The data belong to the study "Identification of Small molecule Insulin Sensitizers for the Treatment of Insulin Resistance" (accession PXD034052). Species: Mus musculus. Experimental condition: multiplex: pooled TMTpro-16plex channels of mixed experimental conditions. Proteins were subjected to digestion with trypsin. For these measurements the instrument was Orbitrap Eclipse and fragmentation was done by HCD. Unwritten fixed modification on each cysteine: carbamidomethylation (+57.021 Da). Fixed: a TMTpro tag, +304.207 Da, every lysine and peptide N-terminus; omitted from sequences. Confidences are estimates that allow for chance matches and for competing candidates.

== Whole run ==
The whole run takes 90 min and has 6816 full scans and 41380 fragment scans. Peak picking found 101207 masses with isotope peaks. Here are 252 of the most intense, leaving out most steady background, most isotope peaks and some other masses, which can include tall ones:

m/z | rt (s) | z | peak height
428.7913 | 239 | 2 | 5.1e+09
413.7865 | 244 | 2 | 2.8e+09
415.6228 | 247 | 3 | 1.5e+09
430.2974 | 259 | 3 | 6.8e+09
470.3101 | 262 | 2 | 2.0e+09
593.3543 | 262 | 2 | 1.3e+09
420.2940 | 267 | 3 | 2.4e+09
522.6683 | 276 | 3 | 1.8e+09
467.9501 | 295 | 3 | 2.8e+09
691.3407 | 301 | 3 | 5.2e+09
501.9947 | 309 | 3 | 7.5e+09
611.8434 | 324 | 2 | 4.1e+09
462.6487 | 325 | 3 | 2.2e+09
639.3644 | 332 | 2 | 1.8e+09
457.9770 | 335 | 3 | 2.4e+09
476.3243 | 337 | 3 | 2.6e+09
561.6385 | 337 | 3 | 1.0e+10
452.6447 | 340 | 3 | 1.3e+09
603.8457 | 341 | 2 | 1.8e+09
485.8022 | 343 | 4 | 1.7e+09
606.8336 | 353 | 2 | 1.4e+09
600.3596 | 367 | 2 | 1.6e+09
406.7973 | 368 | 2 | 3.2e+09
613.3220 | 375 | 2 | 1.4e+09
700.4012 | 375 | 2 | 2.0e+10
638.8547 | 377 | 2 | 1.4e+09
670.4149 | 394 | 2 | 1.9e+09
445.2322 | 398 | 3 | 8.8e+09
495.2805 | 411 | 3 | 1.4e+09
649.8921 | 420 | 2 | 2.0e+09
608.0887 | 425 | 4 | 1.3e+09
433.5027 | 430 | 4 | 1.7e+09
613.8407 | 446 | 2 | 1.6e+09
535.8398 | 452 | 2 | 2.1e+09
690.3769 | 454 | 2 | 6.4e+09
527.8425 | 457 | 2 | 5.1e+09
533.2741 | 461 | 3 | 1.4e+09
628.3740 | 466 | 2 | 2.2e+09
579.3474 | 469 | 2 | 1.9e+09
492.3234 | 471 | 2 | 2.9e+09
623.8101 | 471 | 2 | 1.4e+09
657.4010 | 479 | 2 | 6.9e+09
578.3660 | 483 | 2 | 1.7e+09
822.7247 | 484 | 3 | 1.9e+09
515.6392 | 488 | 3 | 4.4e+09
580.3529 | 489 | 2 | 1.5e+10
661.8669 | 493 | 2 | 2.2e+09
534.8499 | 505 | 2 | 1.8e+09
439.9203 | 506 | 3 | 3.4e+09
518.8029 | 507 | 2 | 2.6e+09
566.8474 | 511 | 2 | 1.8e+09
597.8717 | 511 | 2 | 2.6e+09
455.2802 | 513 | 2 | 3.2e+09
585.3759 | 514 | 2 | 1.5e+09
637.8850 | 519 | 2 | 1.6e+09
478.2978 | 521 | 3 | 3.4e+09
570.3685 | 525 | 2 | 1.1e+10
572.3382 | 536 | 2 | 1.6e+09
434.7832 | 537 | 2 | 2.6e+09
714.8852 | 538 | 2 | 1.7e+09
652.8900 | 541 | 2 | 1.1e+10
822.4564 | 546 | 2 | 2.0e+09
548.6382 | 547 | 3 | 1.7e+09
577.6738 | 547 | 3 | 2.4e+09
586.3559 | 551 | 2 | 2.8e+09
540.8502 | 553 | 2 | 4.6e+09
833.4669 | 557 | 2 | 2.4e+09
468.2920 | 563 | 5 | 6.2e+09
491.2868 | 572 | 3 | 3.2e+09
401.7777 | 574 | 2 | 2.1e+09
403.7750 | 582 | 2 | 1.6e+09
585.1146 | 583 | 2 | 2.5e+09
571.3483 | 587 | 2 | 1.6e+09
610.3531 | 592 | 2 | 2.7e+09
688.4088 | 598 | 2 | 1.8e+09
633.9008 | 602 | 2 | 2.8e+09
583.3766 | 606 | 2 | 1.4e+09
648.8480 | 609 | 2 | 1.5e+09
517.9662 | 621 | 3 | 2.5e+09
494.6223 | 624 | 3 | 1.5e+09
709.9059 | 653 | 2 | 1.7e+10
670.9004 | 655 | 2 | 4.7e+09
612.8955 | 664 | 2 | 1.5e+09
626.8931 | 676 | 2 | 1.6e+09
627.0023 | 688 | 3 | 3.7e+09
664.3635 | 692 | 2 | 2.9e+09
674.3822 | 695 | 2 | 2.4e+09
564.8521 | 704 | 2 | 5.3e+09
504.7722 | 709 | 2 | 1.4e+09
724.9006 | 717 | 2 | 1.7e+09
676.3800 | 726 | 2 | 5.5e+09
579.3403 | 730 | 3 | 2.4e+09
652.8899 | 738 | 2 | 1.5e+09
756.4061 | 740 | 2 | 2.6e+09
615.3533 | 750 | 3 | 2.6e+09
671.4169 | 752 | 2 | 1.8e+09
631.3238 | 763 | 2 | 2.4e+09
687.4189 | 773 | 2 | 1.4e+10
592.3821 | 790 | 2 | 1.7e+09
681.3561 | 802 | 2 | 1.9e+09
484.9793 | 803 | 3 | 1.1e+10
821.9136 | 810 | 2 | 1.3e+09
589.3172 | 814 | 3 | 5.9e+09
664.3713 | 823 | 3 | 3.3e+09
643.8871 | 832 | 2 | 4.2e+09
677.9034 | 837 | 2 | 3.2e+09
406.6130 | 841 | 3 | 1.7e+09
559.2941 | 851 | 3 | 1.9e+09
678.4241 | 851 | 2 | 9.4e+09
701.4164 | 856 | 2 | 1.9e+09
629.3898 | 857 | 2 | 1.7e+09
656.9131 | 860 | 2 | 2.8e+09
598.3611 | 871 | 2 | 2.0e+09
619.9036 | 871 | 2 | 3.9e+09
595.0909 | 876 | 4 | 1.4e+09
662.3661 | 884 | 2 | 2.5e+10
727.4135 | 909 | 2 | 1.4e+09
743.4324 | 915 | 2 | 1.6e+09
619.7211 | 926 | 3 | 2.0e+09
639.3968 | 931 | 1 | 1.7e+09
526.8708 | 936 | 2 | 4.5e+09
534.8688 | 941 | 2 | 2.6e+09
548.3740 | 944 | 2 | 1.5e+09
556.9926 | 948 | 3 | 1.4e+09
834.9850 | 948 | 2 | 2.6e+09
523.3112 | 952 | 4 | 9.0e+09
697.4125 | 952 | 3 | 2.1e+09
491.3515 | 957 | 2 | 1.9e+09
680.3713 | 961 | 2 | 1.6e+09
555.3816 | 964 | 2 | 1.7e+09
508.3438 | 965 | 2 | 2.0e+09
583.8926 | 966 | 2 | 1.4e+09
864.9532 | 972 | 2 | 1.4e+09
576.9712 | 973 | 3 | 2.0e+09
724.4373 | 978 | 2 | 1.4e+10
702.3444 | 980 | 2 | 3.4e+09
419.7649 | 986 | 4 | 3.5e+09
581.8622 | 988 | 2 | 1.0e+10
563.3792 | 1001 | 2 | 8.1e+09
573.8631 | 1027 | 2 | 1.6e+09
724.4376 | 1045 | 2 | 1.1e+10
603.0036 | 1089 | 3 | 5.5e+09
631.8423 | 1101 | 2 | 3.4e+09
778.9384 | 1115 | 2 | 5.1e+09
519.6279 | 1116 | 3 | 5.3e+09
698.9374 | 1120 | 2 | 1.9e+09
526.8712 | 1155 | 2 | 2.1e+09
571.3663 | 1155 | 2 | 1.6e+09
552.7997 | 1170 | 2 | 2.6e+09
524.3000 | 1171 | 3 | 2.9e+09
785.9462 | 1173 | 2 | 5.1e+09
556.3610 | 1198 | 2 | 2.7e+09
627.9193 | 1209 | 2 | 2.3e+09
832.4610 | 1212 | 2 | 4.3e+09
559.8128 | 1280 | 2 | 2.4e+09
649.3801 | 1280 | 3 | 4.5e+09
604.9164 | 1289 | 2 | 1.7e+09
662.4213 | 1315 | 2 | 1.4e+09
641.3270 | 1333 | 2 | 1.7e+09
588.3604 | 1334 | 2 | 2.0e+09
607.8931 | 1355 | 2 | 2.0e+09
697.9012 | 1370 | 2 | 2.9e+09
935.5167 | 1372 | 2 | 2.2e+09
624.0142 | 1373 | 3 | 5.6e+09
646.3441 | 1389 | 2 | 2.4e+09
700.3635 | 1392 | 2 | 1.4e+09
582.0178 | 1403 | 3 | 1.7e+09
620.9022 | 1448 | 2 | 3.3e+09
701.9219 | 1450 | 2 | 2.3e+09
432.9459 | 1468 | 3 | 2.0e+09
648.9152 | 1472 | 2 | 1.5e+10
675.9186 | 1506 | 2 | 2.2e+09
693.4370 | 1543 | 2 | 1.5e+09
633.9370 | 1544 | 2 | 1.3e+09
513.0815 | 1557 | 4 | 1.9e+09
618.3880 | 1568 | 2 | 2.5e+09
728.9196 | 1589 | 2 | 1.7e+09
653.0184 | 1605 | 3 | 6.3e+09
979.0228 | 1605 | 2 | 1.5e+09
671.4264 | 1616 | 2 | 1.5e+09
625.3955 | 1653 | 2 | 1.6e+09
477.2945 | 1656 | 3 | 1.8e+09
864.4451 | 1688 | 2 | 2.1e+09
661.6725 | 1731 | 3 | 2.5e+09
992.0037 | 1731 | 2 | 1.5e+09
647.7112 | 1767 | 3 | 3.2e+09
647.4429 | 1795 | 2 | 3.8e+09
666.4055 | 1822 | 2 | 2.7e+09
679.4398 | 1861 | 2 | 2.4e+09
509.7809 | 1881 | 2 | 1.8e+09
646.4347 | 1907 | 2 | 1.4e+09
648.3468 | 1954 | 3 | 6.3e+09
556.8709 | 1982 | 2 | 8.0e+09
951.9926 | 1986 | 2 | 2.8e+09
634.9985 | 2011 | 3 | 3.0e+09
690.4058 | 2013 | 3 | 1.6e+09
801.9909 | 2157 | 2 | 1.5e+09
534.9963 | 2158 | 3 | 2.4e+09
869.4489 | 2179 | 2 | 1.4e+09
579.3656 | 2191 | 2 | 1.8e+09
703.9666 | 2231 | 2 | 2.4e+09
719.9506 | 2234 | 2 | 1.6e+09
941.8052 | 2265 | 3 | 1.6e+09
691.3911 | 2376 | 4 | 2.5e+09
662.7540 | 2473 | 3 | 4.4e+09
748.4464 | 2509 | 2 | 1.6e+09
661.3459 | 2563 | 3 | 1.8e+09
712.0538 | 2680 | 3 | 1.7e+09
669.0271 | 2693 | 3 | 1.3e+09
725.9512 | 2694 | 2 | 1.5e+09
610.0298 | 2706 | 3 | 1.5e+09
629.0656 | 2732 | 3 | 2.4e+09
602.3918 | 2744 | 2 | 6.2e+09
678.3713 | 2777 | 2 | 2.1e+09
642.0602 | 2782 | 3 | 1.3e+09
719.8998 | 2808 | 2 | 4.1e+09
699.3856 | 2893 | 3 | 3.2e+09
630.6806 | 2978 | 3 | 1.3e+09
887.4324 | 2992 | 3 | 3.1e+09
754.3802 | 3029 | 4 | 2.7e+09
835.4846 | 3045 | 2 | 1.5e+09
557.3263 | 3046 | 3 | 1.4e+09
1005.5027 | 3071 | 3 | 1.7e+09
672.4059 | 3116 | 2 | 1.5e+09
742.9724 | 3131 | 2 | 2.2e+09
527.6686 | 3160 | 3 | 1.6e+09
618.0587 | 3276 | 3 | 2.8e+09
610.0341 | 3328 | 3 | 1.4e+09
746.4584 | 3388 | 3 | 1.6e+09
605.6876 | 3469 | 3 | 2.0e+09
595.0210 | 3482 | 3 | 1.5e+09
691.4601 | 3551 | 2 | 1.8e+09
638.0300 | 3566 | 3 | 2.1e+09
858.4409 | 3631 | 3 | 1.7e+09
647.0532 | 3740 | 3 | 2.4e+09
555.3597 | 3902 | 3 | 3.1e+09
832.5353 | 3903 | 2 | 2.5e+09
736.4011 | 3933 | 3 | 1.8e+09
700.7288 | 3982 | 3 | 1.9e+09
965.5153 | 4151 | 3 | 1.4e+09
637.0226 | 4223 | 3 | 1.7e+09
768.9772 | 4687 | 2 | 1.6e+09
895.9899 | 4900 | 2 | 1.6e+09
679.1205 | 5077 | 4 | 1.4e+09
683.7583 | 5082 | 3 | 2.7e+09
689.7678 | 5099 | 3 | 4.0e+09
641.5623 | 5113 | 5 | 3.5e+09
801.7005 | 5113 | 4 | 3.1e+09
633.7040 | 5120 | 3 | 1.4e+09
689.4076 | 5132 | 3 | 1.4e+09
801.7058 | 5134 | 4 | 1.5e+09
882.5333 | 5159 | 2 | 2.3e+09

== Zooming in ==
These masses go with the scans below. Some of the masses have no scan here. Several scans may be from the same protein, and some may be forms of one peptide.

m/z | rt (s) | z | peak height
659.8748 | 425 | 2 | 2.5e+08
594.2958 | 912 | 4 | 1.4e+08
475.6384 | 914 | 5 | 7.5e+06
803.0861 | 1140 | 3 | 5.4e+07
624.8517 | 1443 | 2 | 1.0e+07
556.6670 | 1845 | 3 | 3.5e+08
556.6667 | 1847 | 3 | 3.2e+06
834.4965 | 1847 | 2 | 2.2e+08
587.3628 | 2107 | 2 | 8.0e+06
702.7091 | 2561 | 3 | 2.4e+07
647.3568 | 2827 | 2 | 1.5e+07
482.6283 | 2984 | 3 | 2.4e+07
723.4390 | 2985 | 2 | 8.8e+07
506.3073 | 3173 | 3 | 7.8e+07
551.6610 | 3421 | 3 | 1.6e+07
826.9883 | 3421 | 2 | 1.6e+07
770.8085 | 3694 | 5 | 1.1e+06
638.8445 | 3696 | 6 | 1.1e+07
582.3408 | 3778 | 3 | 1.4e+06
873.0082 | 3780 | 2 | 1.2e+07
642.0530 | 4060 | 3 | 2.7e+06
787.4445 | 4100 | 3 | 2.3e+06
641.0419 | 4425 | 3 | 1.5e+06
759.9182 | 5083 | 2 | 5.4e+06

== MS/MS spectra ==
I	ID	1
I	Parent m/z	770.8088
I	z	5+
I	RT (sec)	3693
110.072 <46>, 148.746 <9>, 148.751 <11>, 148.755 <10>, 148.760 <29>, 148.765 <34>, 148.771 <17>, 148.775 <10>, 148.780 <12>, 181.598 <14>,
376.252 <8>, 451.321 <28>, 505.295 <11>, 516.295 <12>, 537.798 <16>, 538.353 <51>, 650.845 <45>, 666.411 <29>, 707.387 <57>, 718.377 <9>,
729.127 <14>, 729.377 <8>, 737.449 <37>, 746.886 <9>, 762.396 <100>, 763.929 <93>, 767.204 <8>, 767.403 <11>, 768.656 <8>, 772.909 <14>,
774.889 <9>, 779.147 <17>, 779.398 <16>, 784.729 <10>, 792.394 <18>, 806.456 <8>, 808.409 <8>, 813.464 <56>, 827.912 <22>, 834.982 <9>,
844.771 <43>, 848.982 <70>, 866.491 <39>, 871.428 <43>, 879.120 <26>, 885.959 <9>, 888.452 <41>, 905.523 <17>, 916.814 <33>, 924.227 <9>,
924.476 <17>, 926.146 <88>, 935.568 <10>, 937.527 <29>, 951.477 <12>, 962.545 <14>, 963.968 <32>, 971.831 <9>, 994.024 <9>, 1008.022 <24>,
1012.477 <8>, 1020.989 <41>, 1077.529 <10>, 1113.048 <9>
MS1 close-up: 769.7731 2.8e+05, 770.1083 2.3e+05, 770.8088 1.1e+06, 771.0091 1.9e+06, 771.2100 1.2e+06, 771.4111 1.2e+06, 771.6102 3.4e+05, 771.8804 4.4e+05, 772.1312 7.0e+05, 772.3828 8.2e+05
Possible sequences: {"AEAADLRPGDIIVAINGQSAENMLHAEAQSK, carrying a sodium ion in place of a proton (+21.982 Da) at an undetermined site": "90%"}
From: PDZ and LIM domain protein 2 (Pdlim2, Q8R1G6)
Assigned peaks: Imm-H at 110.072, b1 at 376.252, y1 at 451.321, b2 at 505.295, b7^2 at 516.295, y7^2 at 537.798, y2 at 538.353, b10^2 at 650.845, y3 at 666.411, b11^2 at 707.387, y4 at 737.449, b5 at 762.396, b12^2 at 763.929, parent-18^5 at 767.204, parent-17^5 at 767.403, y11^2 at 792.394, b13^2 at 813.464, y12^2 at 827.912, b14^2 at 848.982, y5 at 866.491, y13^2 at 871.428, b15^2 at 905.523, y6 at 937.527, b16^2 at 962.545, y15^2 at 963.968, b25^3 at 971.831, y16-17^2 at 1012.477, y16^2 at 1020.989, y17^2 at 1077.529, y18^2 at 1113.048

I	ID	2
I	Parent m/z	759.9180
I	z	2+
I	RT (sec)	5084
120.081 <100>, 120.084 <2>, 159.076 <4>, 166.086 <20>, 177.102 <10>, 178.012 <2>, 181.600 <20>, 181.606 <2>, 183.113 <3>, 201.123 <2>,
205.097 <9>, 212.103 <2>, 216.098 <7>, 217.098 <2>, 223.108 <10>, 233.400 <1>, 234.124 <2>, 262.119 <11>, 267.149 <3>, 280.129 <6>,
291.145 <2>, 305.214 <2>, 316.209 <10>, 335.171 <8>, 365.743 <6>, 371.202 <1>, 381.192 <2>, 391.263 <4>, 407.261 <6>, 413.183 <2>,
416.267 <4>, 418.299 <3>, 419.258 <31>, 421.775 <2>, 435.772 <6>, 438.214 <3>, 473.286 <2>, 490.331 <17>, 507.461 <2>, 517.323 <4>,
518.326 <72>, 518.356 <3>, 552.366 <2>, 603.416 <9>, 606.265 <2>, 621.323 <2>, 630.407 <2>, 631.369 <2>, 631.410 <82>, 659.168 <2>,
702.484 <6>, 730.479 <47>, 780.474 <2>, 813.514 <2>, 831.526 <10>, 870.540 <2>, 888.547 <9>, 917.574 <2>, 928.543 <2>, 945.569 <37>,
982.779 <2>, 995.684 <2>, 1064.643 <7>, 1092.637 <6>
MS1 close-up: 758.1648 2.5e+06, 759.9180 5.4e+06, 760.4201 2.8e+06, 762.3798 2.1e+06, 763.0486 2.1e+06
Possible sequences: {"NVLVTGGFFGGF": "99%"}
From: FUN14 domain-containing protein 2 (Fundc2, Q9D6K8)
Assigned peaks: Imm-F at 120.081, internal TG at 159.076, y1 at 166.086, internal VT-18 at 183.113, internal VT at 201.123, y2-18 at 205.097, internal TGG at 216.098, y2 at 223.108, y3-18 at 262.119, y3 at 280.129, intact tag at 305.214, a1 at 391.263, b1 at 419.258, a2 at 490.331, b2 at 518.326, a3 at 603.416, b3 at 631.410, a4 at 702.484, b4 at 730.479, b5-18 at 813.514, b5 at 831.526, b6-18 at 870.540, b6 at 888.547, a7 at 917.574, b7-17 at 928.543, b7 at 945.569, a8 at 1064.643, b8 at 1092.637

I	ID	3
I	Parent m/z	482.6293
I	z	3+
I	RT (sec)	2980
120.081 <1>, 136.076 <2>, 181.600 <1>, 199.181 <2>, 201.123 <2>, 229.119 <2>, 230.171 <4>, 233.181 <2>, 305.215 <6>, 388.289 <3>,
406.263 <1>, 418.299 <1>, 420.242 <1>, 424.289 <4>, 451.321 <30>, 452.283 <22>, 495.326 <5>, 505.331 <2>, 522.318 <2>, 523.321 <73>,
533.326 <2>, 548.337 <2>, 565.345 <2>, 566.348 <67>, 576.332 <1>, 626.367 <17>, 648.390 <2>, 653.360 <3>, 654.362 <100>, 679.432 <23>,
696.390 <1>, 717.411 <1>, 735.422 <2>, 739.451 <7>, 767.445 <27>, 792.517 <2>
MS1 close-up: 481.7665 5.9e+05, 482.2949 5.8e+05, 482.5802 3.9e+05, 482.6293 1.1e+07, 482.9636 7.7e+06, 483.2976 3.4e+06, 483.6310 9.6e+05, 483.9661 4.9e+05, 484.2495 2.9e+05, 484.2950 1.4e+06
Possible sequences: {"FAMIIDK": "99%"}
From: Poly(rC)-binding protein 1 (Pcbp1, P60335) (or a close relative)
Assigned peaks: Imm-F at 120.081, internal ID-28 at 201.123, internal ID at 229.119, intact tag at 305.215, a1 at 424.289, y1 at 451.321, b1 at 452.283, a2 at 495.326, b2 at 523.321, y2-18 at 548.337, y2 at 566.348, a3 at 626.367, b3 at 654.362, y3 at 679.432, a4 at 739.451, b4 at 767.445, y4 at 792.517

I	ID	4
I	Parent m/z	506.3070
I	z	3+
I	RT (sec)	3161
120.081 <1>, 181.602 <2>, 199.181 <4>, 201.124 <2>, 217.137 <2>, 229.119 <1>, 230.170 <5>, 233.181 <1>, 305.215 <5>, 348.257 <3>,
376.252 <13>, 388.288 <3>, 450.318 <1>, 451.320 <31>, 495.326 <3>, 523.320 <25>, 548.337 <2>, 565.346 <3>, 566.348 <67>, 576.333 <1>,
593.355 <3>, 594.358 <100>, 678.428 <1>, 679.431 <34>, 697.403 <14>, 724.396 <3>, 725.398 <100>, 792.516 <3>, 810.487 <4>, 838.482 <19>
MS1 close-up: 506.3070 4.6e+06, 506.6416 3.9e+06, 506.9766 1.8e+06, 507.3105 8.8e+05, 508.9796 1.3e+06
Compared with scan 3, the neutral mass is about 71.03 Da heavier. Recurring here: that scan's y1, y2, y3 and y4. Shifted by that mass: scan 3's b1 to 523.320 (b2 here), b2 to 594.358 (b3 here), b3 to 725.398 (b4 here), b4 to 838.482 (b5 here).
Possible sequences: {"AFAMIIDK": "99%"}
From: Poly(rC)-binding protein 1 (Pcbp1, P60335) (or a close relative)
Assigned peaks: Imm-F at 120.081, internal ID-28 at 201.124, internal ID at 229.119, intact tag at 305.215, a1 at 348.257, b1 at 376.252, y1 at 451.320, a2 at 495.326, b2 at 523.320, y2-18 at 548.337, y2 at 566.348, b3 at 594.358, y3 at 679.431, a4 at 697.403, b4 at 725.398, y4 at 792.516, a5 at 810.487, b5 at 838.482

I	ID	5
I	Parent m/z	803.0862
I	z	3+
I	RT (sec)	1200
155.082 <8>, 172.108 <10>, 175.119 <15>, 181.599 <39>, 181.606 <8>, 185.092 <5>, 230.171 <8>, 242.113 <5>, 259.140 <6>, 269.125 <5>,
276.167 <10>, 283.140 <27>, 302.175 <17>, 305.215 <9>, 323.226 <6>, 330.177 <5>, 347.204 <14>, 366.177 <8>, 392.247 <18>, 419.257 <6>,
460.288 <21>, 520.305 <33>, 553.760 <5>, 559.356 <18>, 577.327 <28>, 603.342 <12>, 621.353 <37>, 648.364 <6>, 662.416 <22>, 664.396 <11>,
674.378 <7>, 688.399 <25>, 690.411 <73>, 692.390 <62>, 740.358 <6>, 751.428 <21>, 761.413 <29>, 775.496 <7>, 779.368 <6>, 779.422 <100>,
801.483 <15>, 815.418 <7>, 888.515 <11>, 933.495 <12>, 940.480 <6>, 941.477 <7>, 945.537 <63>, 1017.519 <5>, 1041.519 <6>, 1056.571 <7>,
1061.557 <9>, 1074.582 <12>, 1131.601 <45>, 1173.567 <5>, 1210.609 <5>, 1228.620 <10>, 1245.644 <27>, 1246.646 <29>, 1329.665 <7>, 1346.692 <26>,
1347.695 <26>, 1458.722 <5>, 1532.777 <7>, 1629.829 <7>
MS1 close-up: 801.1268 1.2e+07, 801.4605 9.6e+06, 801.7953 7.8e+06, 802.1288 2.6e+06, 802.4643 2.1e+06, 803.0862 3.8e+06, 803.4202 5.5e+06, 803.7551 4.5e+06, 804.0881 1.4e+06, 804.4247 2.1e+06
Possible sequences: {"SQTASPGQTNGEGSLEVLATR": "99%"}
From: PDZ and LIM domain protein 2 (Pdlim2, Q8R1G6)
Assigned peaks: internal PG at 155.082, y1 at 175.119, internal SP at 185.092, internal SPG at 242.113, y2-17 at 259.140, y2 at 276.167, internal PGQ at 283.140, intact tag at 305.215, y3-17 at 330.177, y3 at 347.204, b1 at 392.247, y4 at 460.288, b2 at 520.305, y5 at 559.356, b3-18 at 603.342, b3 at 621.353, a4 at 664.396, b4-18 at 674.378, y6 at 688.399, b4 at 692.390, a5 at 751.428, b5-18 at 761.413, b5 at 779.422, y7 at 801.483, y8 at 888.515, b7 at 933.495, y9 at 945.537, y10-18 at 1056.571, b8 at 1061.557, y10 at 1074.582, y11 at 1131.601, y12-17 at 1228.620, y12 at 1245.644, y12 isotope at 1246.646, y13-17 at 1329.665, y13 at 1346.692, y13 isotope at 1347.695

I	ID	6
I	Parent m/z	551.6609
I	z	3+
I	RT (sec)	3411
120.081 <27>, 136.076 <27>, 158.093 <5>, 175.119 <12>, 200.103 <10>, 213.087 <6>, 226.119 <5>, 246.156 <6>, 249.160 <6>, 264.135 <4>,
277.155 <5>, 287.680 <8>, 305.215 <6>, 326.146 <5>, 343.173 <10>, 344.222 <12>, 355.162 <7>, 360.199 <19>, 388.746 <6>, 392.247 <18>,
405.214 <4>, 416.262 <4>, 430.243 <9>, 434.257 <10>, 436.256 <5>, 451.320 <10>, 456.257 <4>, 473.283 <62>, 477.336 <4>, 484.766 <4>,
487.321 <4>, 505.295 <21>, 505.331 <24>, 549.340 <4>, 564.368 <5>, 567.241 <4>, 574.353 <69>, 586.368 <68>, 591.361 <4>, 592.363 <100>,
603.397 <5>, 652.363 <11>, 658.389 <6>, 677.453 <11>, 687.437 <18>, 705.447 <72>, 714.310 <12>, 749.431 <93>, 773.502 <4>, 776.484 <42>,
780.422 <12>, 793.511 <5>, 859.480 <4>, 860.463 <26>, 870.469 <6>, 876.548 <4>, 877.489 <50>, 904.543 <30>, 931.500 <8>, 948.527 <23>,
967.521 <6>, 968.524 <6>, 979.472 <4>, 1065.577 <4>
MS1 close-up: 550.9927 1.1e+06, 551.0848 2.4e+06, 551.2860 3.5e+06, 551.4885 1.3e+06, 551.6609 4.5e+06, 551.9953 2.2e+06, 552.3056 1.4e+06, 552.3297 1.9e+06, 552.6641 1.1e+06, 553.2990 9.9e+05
Possible sequences: {"SISLAQYLINAR": "99%"}
From: Poly(rC)-binding protein 1 (Pcbp1, P60335)
Assigned peaks: Imm-Y at 136.076, y1-17 at 158.093, y1 at 175.119, internal AQ at 200.103, y2 at 246.156, internal YL-28 at 249.160, internal YL at 277.155, intact tag at 305.215, y3-17 at 343.173, y3 at 360.199, b1 at 392.247, internal QYL at 405.214, y4-17 at 456.257, y4 at 473.283, a2 at 477.336, b2-18 at 487.321, b2 at 505.331, a3 at 564.368, b3-18 at 574.353, y5 at 586.368, b3 at 592.363, a4 at 677.453, b4-18 at 687.437, b4 at 705.447, y6 at 749.431, b5 at 776.484, y7-17 at 860.463, a6 at 876.548, y7 at 877.489, b6 at 904.543, y8-17 at 931.500, y8 at 948.527

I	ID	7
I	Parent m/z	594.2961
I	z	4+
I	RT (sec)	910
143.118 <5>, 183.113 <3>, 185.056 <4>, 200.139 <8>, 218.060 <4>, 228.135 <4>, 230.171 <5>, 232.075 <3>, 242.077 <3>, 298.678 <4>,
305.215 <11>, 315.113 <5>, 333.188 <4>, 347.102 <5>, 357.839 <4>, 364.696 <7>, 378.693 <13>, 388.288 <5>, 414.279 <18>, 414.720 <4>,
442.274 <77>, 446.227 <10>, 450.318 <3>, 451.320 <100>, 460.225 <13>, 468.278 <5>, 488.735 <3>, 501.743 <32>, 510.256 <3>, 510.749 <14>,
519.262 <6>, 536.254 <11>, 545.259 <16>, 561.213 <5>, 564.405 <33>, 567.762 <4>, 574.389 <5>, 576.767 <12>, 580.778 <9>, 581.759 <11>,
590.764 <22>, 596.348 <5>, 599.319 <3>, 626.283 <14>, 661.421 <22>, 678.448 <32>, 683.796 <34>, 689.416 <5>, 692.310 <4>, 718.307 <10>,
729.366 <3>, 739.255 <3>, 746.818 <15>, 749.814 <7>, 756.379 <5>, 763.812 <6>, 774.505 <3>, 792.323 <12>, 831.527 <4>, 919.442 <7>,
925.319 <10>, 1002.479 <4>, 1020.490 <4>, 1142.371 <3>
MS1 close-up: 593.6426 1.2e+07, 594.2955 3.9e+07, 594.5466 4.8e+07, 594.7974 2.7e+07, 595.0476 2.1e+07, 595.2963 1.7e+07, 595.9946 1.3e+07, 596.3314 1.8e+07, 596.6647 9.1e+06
Possible sequences: {"HPGCYTCADCGLNLK": "99%"}
From: PDZ and LIM domain protein 2 (Pdlim2, Q8R1G6)
Assigned peaks: internal LN-28 at 200.139, internal GC at 218.060, internal LN at 228.135, internal CA at 232.075, b3^2 at 298.678, intact tag at 305.215, internal PGC at 315.113, internal CAD at 347.102, b4^2 at 378.693, a1 at 414.279, b1 at 442.274, y1 at 451.320, b5^2 at 460.225, b6-18^2 at 501.743, b6^2 at 510.749, y2 at 564.405, b7-18^2 at 581.759, b7^2 at 590.764, b3 at 596.348, b8^2 at 626.283, y3-17 at 661.421, y3 at 678.448, b9^2 at 683.796, internal PGCYTC at 739.255, b4 at 756.379, b10^2 at 763.812, y4-17 at 774.505, b11^2 at 792.323, y5-17 at 831.527, b5 at 919.442, b6-18 at 1002.479, b6 at 1020.490

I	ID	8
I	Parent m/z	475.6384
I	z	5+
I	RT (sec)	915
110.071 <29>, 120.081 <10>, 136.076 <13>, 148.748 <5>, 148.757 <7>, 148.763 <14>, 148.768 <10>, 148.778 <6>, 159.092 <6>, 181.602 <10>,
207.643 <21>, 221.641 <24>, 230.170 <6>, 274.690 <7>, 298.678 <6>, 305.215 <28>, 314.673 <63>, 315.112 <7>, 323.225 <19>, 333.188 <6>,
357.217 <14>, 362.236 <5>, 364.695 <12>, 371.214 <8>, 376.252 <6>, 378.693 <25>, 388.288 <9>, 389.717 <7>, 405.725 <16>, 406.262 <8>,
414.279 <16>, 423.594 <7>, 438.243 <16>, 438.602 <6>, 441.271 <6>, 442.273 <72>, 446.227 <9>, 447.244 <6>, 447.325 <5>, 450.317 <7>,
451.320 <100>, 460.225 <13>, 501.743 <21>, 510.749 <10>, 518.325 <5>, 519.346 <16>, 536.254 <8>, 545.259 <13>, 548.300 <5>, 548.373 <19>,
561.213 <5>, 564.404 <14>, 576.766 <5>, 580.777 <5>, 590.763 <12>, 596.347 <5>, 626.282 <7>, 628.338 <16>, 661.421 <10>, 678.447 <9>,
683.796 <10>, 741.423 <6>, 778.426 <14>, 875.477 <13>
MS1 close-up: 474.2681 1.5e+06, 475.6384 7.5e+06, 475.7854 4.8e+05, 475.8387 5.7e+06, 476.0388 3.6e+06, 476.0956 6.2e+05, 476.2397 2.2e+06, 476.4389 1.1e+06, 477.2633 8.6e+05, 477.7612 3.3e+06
Same neutral mass as scan 7, at another charge and at about the same time. The peaks in common include that scan's b5^2, b6^2, b7^2, b8^2, b9^2, y1, y2 and y3.
Possible sequences: {"HPGCYTCADCGLNLK": "99%"}
From: PDZ and LIM domain protein 2 (Pdlim2, Q8R1G6)
Assigned peaks: Imm-H at 110.071, Imm-Y at 136.076, b1^2 at 221.641, b3^2 at 298.678, intact tag at 305.215, internal PGC at 315.112, b4^2 at 378.693, a1 at 414.279, b1 at 442.273, y1 at 451.320, b5^2 at 460.225, b6-18^2 at 501.743, b6^2 at 510.749, y2 at 564.404, b7^2 at 590.763, b3 at 596.347, b8^2 at 626.282, y3-17 at 661.421, y3 at 678.447, b9^2 at 683.796

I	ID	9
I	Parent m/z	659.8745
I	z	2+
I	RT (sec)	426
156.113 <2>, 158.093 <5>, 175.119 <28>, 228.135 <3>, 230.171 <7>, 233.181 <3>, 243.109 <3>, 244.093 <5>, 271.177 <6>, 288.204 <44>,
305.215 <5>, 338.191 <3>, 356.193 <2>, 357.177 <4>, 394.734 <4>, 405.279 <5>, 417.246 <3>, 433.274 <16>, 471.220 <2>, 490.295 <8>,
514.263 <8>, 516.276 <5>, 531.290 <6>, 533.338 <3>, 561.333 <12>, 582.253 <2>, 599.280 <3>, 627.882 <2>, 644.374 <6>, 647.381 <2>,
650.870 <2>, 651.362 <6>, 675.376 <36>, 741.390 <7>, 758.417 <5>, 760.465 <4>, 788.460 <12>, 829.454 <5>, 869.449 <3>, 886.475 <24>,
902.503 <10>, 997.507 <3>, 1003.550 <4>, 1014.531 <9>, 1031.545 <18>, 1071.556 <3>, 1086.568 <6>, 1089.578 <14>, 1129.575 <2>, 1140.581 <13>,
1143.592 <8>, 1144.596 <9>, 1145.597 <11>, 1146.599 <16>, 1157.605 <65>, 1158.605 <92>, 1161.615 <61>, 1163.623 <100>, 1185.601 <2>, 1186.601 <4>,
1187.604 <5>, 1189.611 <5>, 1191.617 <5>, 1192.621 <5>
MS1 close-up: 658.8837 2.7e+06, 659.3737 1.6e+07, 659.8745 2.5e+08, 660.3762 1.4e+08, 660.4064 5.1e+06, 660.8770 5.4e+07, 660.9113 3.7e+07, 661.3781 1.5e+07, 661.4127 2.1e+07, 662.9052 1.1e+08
Possible sequences: {"QGANINEIR": "99%"}
From: Poly(rC)-binding protein 1 (Pcbp1, P60335)
Assigned peaks: y1-17 at 158.093, y1 at 175.119, internal GAN at 243.109, y2-17 at 271.177, y2 at 288.204, intact tag at 305.215, internal GANI at 356.193, internal INE at 357.177, a1 at 405.279, y3 at 417.246, b1 at 433.274, internal NINE at 471.220, b2 at 490.295, y4-17 at 514.263, y4 at 531.290, a3 at 533.338, b3 at 561.333, y5 at 644.374, a4 at 647.381, parent-18^2 at 650.870, parent-17^2 at 651.362, b4 at 675.376, y6-17 at 741.390, y6 at 758.417, a5 at 760.465, b5 at 788.460, y7 at 829.454, y8-17 at 869.449, y8 at 886.475, b6 at 902.503, a7 at 1003.550, b7 at 1031.545

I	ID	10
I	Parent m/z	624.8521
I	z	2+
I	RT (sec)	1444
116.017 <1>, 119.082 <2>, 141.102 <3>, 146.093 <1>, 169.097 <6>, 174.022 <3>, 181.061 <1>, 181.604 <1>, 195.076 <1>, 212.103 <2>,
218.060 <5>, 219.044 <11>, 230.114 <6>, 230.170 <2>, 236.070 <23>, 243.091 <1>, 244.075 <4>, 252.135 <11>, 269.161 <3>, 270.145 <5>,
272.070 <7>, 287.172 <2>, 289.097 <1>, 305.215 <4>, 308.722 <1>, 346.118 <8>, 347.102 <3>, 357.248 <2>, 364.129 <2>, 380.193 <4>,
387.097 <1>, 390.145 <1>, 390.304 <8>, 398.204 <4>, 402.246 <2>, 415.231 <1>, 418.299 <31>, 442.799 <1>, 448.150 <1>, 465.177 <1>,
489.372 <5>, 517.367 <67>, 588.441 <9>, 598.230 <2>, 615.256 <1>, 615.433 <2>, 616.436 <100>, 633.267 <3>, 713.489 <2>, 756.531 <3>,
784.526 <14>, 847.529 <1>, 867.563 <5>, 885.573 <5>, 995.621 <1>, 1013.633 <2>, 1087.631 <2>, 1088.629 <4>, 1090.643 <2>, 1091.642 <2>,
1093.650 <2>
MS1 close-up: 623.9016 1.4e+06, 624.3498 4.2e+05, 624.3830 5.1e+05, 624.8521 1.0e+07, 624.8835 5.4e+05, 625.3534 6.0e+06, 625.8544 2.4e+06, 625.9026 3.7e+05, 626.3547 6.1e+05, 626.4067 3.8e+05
Possible sequences: {"LVVPATQCG": "99%"}
From: Poly(rC)-binding protein 1 (Pcbp1, P60335)
Assigned peaks: internal PA-28 at 141.102, internal PA at 169.097, internal TQ-18 at 212.103, y2-18 at 218.060, internal TQ at 230.114, y2 at 236.070, internal PAT-18 at 252.135, internal PAT at 270.145, internal QC at 289.097, intact tag at 305.215, y3-18 at 346.118, y3-17 at 347.102, y3 at 364.129, internal TQC at 390.145, a1 at 390.304, internal PATQ at 398.204, b1 at 418.299, y4-17 at 448.150, y4 at 465.177, a2 at 489.372, b2 at 517.367, a3 at 588.441, y6-18 at 615.256, b3 at 616.436, y6 at 633.267, b4 at 713.489, a5 at 756.531, b5 at 784.526, b6-18 at 867.563, b6 at 885.573, b7-18 at 995.621, b7 at 1013.633

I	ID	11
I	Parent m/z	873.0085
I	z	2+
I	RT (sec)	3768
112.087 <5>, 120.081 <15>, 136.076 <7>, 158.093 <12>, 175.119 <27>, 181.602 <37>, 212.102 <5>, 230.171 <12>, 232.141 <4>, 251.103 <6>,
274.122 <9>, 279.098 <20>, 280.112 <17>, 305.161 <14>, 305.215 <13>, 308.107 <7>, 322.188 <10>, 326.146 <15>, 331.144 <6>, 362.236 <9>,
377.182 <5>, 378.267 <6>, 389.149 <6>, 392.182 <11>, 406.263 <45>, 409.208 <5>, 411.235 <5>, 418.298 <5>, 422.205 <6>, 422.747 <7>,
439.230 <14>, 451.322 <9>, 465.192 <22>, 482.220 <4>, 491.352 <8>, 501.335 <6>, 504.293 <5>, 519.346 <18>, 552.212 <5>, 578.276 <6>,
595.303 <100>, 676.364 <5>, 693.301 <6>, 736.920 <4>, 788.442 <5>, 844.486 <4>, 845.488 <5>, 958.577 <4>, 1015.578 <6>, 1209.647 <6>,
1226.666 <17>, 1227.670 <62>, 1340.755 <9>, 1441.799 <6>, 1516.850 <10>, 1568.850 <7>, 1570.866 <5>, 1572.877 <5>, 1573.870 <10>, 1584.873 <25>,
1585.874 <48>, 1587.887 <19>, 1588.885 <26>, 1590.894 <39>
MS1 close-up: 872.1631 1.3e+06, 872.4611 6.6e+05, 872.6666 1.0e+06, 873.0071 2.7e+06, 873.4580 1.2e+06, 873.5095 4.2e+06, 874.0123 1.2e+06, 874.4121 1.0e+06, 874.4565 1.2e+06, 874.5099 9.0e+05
Possible sequences: {"TIPNNLIGCIIGR": "99%"}
From: Poly(rC)-binding protein 1 (Pcbp1, P60335)
Assigned peaks: Imm-R-17 at 112.087, y1-17 at 158.093, y1 at 175.119, y2 at 232.141, intact tag at 305.215, a1 at 378.267, b1 at 406.263, a2 at 491.352, b2-18 at 501.335, b2 at 519.346, y7 at 788.442, b5 at 844.486, y9 at 1015.578, y11-17 at 1209.647, y11 at 1226.666

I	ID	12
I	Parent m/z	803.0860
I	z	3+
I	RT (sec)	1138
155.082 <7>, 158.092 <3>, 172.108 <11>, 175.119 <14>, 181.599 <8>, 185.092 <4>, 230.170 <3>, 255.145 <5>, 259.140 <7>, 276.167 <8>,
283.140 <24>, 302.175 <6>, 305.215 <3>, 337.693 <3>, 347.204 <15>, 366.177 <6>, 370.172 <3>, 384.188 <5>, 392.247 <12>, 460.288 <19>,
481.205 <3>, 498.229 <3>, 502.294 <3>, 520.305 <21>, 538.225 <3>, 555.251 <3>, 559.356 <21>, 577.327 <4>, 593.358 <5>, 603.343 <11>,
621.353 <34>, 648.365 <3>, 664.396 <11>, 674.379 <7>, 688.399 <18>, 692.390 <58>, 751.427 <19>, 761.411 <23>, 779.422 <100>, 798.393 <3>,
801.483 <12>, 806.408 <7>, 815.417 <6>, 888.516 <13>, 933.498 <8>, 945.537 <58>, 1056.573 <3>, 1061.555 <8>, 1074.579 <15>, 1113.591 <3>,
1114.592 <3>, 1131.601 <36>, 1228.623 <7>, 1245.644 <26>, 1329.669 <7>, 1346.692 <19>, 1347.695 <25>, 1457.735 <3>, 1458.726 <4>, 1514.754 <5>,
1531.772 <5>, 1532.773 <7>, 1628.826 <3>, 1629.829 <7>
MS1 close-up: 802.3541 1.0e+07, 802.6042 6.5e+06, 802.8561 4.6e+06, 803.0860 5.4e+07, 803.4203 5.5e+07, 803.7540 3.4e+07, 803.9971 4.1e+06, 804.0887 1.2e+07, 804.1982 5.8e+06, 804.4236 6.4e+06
The same precursor as scan 5. Shared peaks include that scan's y6, y7, y8, y9, y10, y11, y12 and y13.
Possible sequences: {"SQTASPGQTNGEGSLEVLATR": "99%"}
From: PDZ and LIM domain protein 2 (Pdlim2, Q8R1G6)
Assigned peaks: internal PG at 155.082, y1-17 at 158.092, y1 at 175.119, internal SP at 185.092, y2-17 at 259.140, y2 at 276.167, internal PGQ at 283.140, intact tag at 305.215, y3 at 347.204, internal SPGQ at 370.172, internal PGQT at 384.188, b1 at 392.247, y4 at 460.288, internal PGQTN at 498.229, b2-18 at 502.294, b2 at 520.305, internal PGQTNG at 555.251, y5 at 559.356, a3 at 593.358, b3-18 at 603.343, b3 at 621.353, a4 at 664.396, b4-18 at 674.379, y6 at 688.399, b4 at 692.390, a5 at 751.427, b5-18 at 761.411, b5 at 779.422, y7 at 801.483, y16-17^2 at 806.408, y8 at 888.516, b7 at 933.498, y9 at 945.537, y10-18 at 1056.573, b8 at 1061.555, y10 at 1074.579, y11-18 at 1113.591, y11-18 isotope at 1114.592, y11 at 1131.601, y12-17 at 1228.623, y12 at 1245.644, y13-17 at 1329.669, y13 at 1346.692, y13 isotope at 1347.695, y14-17 at 1457.735, y14-17 isotope at 1458.726, y15-17 at 1514.754, y15 at 1531.772, y15 isotope at 1532.773, y16 at 1628.826

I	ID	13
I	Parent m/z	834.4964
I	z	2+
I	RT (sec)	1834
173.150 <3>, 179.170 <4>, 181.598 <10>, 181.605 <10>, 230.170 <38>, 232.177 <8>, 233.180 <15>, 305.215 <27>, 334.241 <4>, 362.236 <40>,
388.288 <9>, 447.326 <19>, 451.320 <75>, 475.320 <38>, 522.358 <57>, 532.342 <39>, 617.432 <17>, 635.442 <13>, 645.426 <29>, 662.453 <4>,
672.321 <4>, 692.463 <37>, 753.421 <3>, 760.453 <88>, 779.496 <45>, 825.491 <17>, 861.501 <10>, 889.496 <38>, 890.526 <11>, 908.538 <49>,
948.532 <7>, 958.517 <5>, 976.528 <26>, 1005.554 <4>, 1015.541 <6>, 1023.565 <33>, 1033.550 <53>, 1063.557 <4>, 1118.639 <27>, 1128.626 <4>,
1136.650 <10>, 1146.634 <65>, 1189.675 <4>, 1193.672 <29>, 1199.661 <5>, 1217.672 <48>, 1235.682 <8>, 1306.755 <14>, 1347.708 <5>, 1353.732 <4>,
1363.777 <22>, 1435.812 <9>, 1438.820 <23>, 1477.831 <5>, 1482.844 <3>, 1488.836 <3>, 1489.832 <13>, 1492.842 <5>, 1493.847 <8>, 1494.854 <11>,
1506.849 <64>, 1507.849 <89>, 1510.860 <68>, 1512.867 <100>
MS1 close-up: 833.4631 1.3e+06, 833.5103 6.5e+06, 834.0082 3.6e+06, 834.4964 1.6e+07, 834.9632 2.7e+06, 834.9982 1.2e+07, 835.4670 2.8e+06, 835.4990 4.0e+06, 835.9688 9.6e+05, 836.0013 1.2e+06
Possible sequences: {"GLGLDESGLAK": "99%"}
From: RuvB-like 1 (Ruvbl1, P60122)
Assigned peaks: intact tag at 305.215, a1 at 334.241, b1 at 362.236, a2 at 447.326, y1 at 451.320, b2 at 475.320, y2 at 522.358, b3 at 532.342, y3-18 at 617.432, y3 at 635.442, b4 at 645.426, y4 at 692.463, b5 at 760.453, y5 at 779.496, parent-18^2 at 825.491, a6 at 861.501, b6 at 889.496, y6-18 at 890.526, y6 at 908.538, a7 at 948.532, b7-18 at 958.517, b7 at 976.528, y7-18 at 1005.554, b8-18 at 1015.541, y7 at 1023.565, b8 at 1033.550, y8-18 at 1118.639, b9-18 at 1128.626, y8 at 1136.650, b9 at 1146.634, a10 at 1189.675, y9 at 1193.672, b10-18 at 1199.661, b10 at 1217.672, y10 at 1306.755

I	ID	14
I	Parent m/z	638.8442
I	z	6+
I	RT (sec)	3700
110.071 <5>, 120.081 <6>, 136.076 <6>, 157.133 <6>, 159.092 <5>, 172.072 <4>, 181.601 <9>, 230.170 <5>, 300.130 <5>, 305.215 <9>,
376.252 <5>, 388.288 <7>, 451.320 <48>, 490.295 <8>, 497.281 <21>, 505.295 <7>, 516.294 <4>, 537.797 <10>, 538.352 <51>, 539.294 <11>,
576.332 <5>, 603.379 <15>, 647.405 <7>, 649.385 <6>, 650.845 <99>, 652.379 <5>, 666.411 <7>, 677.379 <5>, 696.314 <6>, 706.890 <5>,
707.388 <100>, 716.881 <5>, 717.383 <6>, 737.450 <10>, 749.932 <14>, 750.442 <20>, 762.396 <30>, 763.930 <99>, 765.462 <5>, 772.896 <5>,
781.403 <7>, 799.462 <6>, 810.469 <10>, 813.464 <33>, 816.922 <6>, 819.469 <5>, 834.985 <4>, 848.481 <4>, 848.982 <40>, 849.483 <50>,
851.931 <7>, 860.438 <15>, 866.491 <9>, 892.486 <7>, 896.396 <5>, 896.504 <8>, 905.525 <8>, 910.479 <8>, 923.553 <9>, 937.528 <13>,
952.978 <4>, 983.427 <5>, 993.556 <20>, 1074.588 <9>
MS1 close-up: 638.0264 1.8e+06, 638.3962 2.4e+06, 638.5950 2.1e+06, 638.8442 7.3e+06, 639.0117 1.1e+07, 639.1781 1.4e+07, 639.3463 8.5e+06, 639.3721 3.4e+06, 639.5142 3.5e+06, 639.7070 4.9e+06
Relative to scan 1, this peptide measures about 21.99 Da lighter. Recurring here: scan 1's b15^2, y1, y2, y3, y4, y5, y6 and y7^2. Moved by the same mass, divided by the ion's charge: scan 1's y11^2 to 781.403, y12^2 to 816.922, y13^2 to 860.438, y15^2 to 952.978.
Possible sequences: {"AEAADLRPGDIIVAINGQSAENMLHAEAQSK": "99%"}
From: PDZ and LIM domain protein 2 (Pdlim2, Q8R1G6)
Assigned peaks: Imm-H at 110.071, internal NG at 172.072, internal NGQ at 300.130, intact tag at 305.215, b1 at 376.252, y1 at 451.320, b2 at 505.295, b7^2 at 516.294, y7^2 at 537.797, y2 at 538.352, b3 at 576.332, y3-17 at 649.385, b10^2 at 650.845, y3 at 666.411, b11^2 at 707.388, y10^2 at 716.881, y10^2 isotope at 717.383, y4 at 737.450, b5 at 762.396, b12^2 at 763.930, y11-17^2 at 772.896, y11^2 at 781.403, b13^2 at 813.464, y12^2 at 816.922, y5-18 at 848.481, b14^2 at 848.982, b14^2 isotope at 849.483, y13-17^2 at 851.931, y13^2 at 860.438, y5 at 866.491, b15^2 at 905.525, y6 at 937.528, y15^2 at 952.978, y7 at 1074.588
Probable second peptide in the scan: LQTYLPPSVMLPPR, 3+, precursor 639.37. Ions: b3 at 647.405, b4 at 810.469, y8 at 896.504, b5 at 923.553, y9 at 993.556

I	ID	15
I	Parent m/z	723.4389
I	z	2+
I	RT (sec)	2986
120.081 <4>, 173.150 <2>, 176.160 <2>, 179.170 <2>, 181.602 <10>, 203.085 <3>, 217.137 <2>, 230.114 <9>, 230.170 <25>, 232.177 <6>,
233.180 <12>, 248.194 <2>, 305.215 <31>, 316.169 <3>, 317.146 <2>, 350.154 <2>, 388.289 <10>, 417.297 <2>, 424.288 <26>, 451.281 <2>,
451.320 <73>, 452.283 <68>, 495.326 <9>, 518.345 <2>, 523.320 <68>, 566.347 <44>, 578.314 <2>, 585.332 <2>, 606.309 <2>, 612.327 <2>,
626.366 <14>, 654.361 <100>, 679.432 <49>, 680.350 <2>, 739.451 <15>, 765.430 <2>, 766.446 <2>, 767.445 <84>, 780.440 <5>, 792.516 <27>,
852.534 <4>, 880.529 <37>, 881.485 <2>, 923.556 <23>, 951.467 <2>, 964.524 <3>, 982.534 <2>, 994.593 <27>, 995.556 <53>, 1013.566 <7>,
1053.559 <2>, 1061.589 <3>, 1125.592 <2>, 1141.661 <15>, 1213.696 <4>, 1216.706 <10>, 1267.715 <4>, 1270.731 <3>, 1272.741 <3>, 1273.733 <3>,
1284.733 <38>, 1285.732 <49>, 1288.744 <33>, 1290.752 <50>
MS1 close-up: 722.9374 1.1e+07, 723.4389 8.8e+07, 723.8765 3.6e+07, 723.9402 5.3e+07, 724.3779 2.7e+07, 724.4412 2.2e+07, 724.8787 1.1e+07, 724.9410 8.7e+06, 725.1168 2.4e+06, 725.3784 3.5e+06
Same neutral mass as scan 3, at another charge and at about the same time. Shared peaks include that scan's b1, b2, b3, b4, y1, y2, y3 and y4.
Possible sequences: {"FAMIIDK": "99%"}
From: Poly(rC)-binding protein 1 (Pcbp1, P60335) (or a close relative)
Assigned peaks: Imm-F at 120.081, internal AM at 203.085, intact tag at 305.215, internal AMI at 316.169, a1 at 424.288, y1 at 451.320, b1 at 452.283, a2 at 495.326, b2 at 523.320, y2 at 566.347, a3 at 626.366, b3 at 654.361, y3 at 679.432, a4 at 739.451, b4 at 767.445, y4 at 792.516, a5 at 852.534, b5 at 880.529, y5 at 923.556, y6 at 994.593, b6 at 995.556

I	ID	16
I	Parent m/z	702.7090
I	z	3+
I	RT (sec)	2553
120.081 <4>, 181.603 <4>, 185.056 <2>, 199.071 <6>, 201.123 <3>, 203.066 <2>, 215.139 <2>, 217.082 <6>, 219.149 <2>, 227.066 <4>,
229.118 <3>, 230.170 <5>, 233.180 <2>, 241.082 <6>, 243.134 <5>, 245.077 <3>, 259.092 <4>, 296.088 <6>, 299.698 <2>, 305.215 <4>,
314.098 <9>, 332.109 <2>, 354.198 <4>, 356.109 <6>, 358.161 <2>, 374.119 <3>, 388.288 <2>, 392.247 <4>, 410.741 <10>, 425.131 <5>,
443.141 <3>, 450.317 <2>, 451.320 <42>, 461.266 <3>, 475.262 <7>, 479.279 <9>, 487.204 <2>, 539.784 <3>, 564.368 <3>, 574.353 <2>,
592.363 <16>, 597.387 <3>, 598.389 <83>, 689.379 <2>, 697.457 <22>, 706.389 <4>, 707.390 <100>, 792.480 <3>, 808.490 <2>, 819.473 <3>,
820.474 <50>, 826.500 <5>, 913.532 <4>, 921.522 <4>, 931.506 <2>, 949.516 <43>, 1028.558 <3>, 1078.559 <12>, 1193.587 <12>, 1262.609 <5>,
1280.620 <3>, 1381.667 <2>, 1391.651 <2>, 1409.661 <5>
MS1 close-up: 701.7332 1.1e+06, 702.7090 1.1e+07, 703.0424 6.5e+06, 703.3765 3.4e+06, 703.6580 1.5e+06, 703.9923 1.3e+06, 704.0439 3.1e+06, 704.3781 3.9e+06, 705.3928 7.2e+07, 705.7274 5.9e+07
Possible sequences: {"SSLDLEEDSEVFK": "99%"}
From: PDZ and LIM domain protein 2 (Pdlim2, Q8R1G6)
Assigned peaks: Imm-F at 120.081, internal DS-18 at 185.056, internal SE-18 at 199.071, internal SL at 201.123, internal DS at 203.066, internal LE-28 at 215.139, internal SE at 217.082, internal ED-18 at 227.066, internal LD at 229.118, internal EE-18 at 241.082, internal LE at 243.134, internal ED at 245.077, internal EE at 259.092, y2^2 at 299.698, intact tag at 305.215, internal EDS-18 at 314.098, internal EDS at 332.109, internal EED-18 at 356.109, internal DLE at 358.161, internal EED at 374.119, b1 at 392.247, y1 at 451.320, b2-18 at 461.266, b2 at 479.279, internal DLEE at 487.204, a3 at 564.368, b3-18 at 574.353, b3 at 592.363, y2 at 598.389, b4-18 at 689.379, y3 at 697.457, b4 at 707.390, a5 at 792.480, y4-18 at 808.490, b5 at 820.474, y4 at 826.500, y5 at 913.532, a6 at 921.522, b6-18 at 931.506, b6 at 949.516, y6 at 1028.558, b7 at 1078.559, b8 at 1193.587, b9-18 at 1262.609, b9 at 1280.620, a10 at 1381.667, b10-18 at 1391.651, b10 at 1409.661

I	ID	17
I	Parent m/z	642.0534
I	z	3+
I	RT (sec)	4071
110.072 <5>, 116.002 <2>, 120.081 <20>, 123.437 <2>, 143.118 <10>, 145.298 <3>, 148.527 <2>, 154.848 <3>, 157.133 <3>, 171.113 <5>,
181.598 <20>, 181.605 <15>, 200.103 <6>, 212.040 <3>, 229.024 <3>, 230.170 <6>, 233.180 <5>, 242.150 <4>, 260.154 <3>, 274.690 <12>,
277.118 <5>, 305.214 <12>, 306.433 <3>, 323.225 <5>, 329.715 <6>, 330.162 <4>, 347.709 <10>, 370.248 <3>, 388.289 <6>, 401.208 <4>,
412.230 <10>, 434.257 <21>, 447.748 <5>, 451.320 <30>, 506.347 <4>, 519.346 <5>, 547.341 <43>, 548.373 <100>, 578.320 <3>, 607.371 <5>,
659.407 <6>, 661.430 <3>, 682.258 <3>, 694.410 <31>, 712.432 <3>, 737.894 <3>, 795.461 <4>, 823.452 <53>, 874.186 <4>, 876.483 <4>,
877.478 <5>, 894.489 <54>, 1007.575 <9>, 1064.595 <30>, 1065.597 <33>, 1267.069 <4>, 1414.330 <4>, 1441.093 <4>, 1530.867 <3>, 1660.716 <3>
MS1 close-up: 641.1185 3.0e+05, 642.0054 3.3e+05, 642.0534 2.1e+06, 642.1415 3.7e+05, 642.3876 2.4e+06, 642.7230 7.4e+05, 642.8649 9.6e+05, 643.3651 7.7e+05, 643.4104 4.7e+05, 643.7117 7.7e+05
Possible sequences: no confident match

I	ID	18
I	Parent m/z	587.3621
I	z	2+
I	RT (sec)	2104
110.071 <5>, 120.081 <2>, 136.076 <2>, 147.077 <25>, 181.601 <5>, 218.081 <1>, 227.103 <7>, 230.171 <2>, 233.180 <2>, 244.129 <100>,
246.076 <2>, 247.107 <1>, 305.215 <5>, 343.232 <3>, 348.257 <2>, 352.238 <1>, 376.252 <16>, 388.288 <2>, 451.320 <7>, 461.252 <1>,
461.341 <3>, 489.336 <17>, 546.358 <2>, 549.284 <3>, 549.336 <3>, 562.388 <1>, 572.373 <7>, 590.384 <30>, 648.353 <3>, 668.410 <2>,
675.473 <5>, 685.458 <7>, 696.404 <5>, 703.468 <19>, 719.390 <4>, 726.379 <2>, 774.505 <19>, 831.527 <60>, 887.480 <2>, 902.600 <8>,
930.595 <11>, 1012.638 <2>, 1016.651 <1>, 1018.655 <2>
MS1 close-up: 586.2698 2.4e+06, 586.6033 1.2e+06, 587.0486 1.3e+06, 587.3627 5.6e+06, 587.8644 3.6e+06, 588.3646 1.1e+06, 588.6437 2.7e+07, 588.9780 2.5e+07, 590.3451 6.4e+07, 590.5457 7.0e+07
Possible sequences: {"AITIAGVPQ": "99%"}
From: Poly(rC)-binding protein 1 (Pcbp1, P60335)
Assigned peaks: y1 at 147.077, y2-17 at 227.103, y2 at 244.129, intact tag at 305.215, a1 at 348.257, b1 at 376.252, a2 at 461.341, b2 at 489.336, a3 at 562.388, b3-18 at 572.373, b3 at 590.384, a4 at 675.473, b4-18 at 685.458, b4 at 703.468, b5 at 774.505, b6 at 831.527, a7 at 902.600, b7 at 930.595

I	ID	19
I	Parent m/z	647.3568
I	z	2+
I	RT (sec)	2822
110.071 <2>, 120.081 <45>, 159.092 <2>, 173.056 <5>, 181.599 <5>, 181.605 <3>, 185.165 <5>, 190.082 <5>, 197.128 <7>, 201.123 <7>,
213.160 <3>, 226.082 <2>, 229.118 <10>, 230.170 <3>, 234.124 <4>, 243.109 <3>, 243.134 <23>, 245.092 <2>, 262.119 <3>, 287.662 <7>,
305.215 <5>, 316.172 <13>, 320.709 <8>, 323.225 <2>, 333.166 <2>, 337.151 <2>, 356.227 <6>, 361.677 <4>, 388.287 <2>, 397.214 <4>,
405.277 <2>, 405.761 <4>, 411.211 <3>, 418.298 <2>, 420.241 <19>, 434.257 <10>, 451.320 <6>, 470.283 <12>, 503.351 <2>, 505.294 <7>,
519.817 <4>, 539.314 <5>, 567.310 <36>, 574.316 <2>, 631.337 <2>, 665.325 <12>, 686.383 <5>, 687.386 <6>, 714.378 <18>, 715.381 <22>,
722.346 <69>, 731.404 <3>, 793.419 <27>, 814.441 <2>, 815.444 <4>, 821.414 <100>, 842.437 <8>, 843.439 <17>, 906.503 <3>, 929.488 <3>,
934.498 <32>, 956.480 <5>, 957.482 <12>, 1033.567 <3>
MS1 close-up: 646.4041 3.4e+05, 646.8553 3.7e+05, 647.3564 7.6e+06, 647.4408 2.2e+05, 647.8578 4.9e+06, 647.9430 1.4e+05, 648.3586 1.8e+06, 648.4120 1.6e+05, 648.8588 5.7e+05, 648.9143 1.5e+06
Possible sequences: {"EACGVIVEL": "99%"}
From: RuvB-like 1 (Ruvbl1, P60122)
Assigned peaks: y2-18 at 243.134, intact tag at 305.215, b1 at 434.257, b2 at 505.294, b3 at 665.325, b4 at 722.346, a5 at 793.419, b5 at 821.414, y8-18 at 842.437, a6 at 906.503, b6 at 934.498, b7 at 1033.567

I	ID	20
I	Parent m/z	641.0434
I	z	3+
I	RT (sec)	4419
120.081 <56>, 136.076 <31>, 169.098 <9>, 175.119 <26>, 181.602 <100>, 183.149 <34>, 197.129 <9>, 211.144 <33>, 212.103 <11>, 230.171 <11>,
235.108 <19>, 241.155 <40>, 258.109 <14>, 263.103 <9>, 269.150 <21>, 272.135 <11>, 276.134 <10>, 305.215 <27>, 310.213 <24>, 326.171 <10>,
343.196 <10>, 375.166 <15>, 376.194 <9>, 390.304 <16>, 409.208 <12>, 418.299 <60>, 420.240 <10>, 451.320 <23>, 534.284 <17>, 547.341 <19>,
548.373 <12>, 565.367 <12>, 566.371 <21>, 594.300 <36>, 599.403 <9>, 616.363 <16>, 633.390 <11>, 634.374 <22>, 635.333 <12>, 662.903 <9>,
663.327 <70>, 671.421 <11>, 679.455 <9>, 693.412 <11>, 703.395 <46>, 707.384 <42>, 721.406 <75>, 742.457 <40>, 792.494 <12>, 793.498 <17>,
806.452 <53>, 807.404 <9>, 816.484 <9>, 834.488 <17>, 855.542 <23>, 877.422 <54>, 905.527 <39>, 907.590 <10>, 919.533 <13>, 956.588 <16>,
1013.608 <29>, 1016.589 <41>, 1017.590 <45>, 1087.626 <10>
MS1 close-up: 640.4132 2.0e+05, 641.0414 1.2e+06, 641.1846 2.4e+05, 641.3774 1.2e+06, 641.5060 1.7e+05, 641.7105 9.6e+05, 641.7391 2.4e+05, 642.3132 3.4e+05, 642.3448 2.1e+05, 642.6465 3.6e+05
Possible sequences: {"LESSIAPIVIFASNR": "99%"}
From: RuvB-like 1 (Ruvbl1, P60122)
Assigned peaks: Imm-F at 120.081, y1 at 175.119, y2-17 at 272.135, intact tag at 305.215, internal PIV at 310.213, y3 at 376.194, a1 at 390.304, b1 at 418.299, b2 at 547.341, y5 at 594.300, b3-18 at 616.363, b3 at 634.374, a4 at 693.412, b4-18 at 703.395, y6 at 707.384, b4 at 721.406, y7 at 806.452, b5-18 at 816.484, b5 at 834.488, b6 at 905.527, y8 at 919.533, y9 at 1016.589, y9 isotope at 1017.590, y10 at 1087.626

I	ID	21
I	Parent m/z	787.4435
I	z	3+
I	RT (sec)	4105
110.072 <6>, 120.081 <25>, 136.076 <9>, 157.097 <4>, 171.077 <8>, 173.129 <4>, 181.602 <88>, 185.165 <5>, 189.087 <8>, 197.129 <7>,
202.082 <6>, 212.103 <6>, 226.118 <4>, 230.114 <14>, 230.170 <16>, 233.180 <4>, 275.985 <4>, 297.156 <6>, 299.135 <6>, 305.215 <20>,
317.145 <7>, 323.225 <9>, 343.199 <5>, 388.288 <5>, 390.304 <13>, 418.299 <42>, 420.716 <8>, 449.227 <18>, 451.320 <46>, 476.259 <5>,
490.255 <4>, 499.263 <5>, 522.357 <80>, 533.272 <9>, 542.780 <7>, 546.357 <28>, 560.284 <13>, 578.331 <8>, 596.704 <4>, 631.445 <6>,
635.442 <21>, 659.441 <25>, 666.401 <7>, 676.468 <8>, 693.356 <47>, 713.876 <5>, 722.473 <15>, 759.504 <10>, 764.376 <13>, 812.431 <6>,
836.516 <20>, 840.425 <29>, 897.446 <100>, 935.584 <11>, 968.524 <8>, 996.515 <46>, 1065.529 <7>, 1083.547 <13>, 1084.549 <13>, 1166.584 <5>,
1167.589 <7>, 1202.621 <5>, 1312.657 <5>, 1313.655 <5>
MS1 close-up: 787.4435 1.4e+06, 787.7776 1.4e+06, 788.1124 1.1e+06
Possible sequences: {"LCDFGVSTQLVNSIAK": "99%"}
From: Dual specificity mitogen-activated protein kinase kinase 5 (Map2k5, Q9WVS7)
Assigned peaks: Imm-F at 120.081, internal GV at 157.097, internal ST-18 at 171.077, internal ST at 189.087, internal NS at 202.082, internal TQ-18 at 212.103, internal TQ at 230.114, internal STQ-18 at 299.135, intact tag at 305.215, internal STQ at 317.145, internal TQL at 343.199, a1 at 390.304, b1 at 418.299, y1 at 451.320, y2 at 522.357, b2 at 578.331, y3 at 635.442, b3 at 693.356, y4 at 722.473, a4 at 812.431, y5 at 836.516, b4 at 840.425, b5 at 897.446, y6 at 935.584, a6 at 968.524, b6 at 996.515, b7-18 at 1065.529, b7 at 1083.547, b7 isotope at 1084.549, b8-18 at 1166.584, b8-18 isotope at 1167.589, b9 at 1312.657, b9 isotope at 1313.655

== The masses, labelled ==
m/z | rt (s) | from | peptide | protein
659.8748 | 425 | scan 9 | QGANINEIR | Pcbp1
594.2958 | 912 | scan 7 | HPGCYTCADCGLNLK | Pdlim2
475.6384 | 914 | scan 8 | HPGCYTCADCGLNLK | Pdlim2
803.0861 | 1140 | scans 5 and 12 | SQTASPGQTNGEGSLEVLATR | Pdlim2
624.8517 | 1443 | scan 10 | LVVPATQCG | Pcbp1
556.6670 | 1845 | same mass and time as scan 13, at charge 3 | GLGLDESGLAK | Ruvbl1
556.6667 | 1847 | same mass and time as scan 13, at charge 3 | GLGLDESGLAK | Ruvbl1
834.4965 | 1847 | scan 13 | GLGLDESGLAK | Ruvbl1
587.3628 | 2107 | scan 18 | AITIAGVPQ | Pcbp1
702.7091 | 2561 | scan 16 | SSLDLEEDSEVFK | Pdlim2
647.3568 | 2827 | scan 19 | EACGVIVEL | Ruvbl1
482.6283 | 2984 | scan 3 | FAMIIDK | Pcbp1 (or a close relative)
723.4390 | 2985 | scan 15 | FAMIIDK | Pcbp1 (or a close relative)
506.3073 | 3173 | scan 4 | AFAMIIDK | Pcbp1 (or a close relative)
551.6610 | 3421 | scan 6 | SISLAQYLINAR | Pcbp1
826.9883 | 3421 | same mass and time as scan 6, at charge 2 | SISLAQYLINAR | Pcbp1
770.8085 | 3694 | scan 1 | AEAADLRPGDIIVAINGQSAENMLHAEAQSK with a sodium ion in place of a proton (+21.982 Da); the site is not settled | Pdlim2
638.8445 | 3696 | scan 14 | AEAADLRPGDIIVAINGQSAENMLHAEAQSK | Pdlim2
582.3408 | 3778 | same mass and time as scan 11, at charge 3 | TIPNNLIGCIIGR | Pcbp1
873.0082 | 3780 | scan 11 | TIPNNLIGCIIGR | Pcbp1
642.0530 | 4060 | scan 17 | unlabelled | -
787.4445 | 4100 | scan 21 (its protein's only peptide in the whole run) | LCDFGVSTQLVNSIAK | Map2k5 (rests on one peptide)
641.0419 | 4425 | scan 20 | LESSIAPIVIFASNR | Ruvbl1
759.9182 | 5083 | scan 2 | NVLVTGGFFGGF | Fundc2

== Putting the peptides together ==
- Scans 1, 5, 7, 8, 12, 14 and 16: 4 peptides of PDZ and LIM domain protein 2 (Pdlim2, Q8R1G6). These scans cover residues 38-68, 83-103, 209-221 and 304-318 of its 349 residues.
- Scans 3, 4, 6, 9, 10, 11, 15 and 18: 7 peptides of Poly(rC)-binding protein 1 (Pcbp1, P60335). These scans cover residues 71-78, 102-110, 145-153, 285-306 and 335-346 of its 356 residues. 2 of the peptides could also come from a close relative.
- Scans 13, 19 and 20: 3 peptides of RuvB-like 1 (Ruvbl1, P60122). These scans cover residues 23-33, 47-55 and 319-333 of its 456 residues.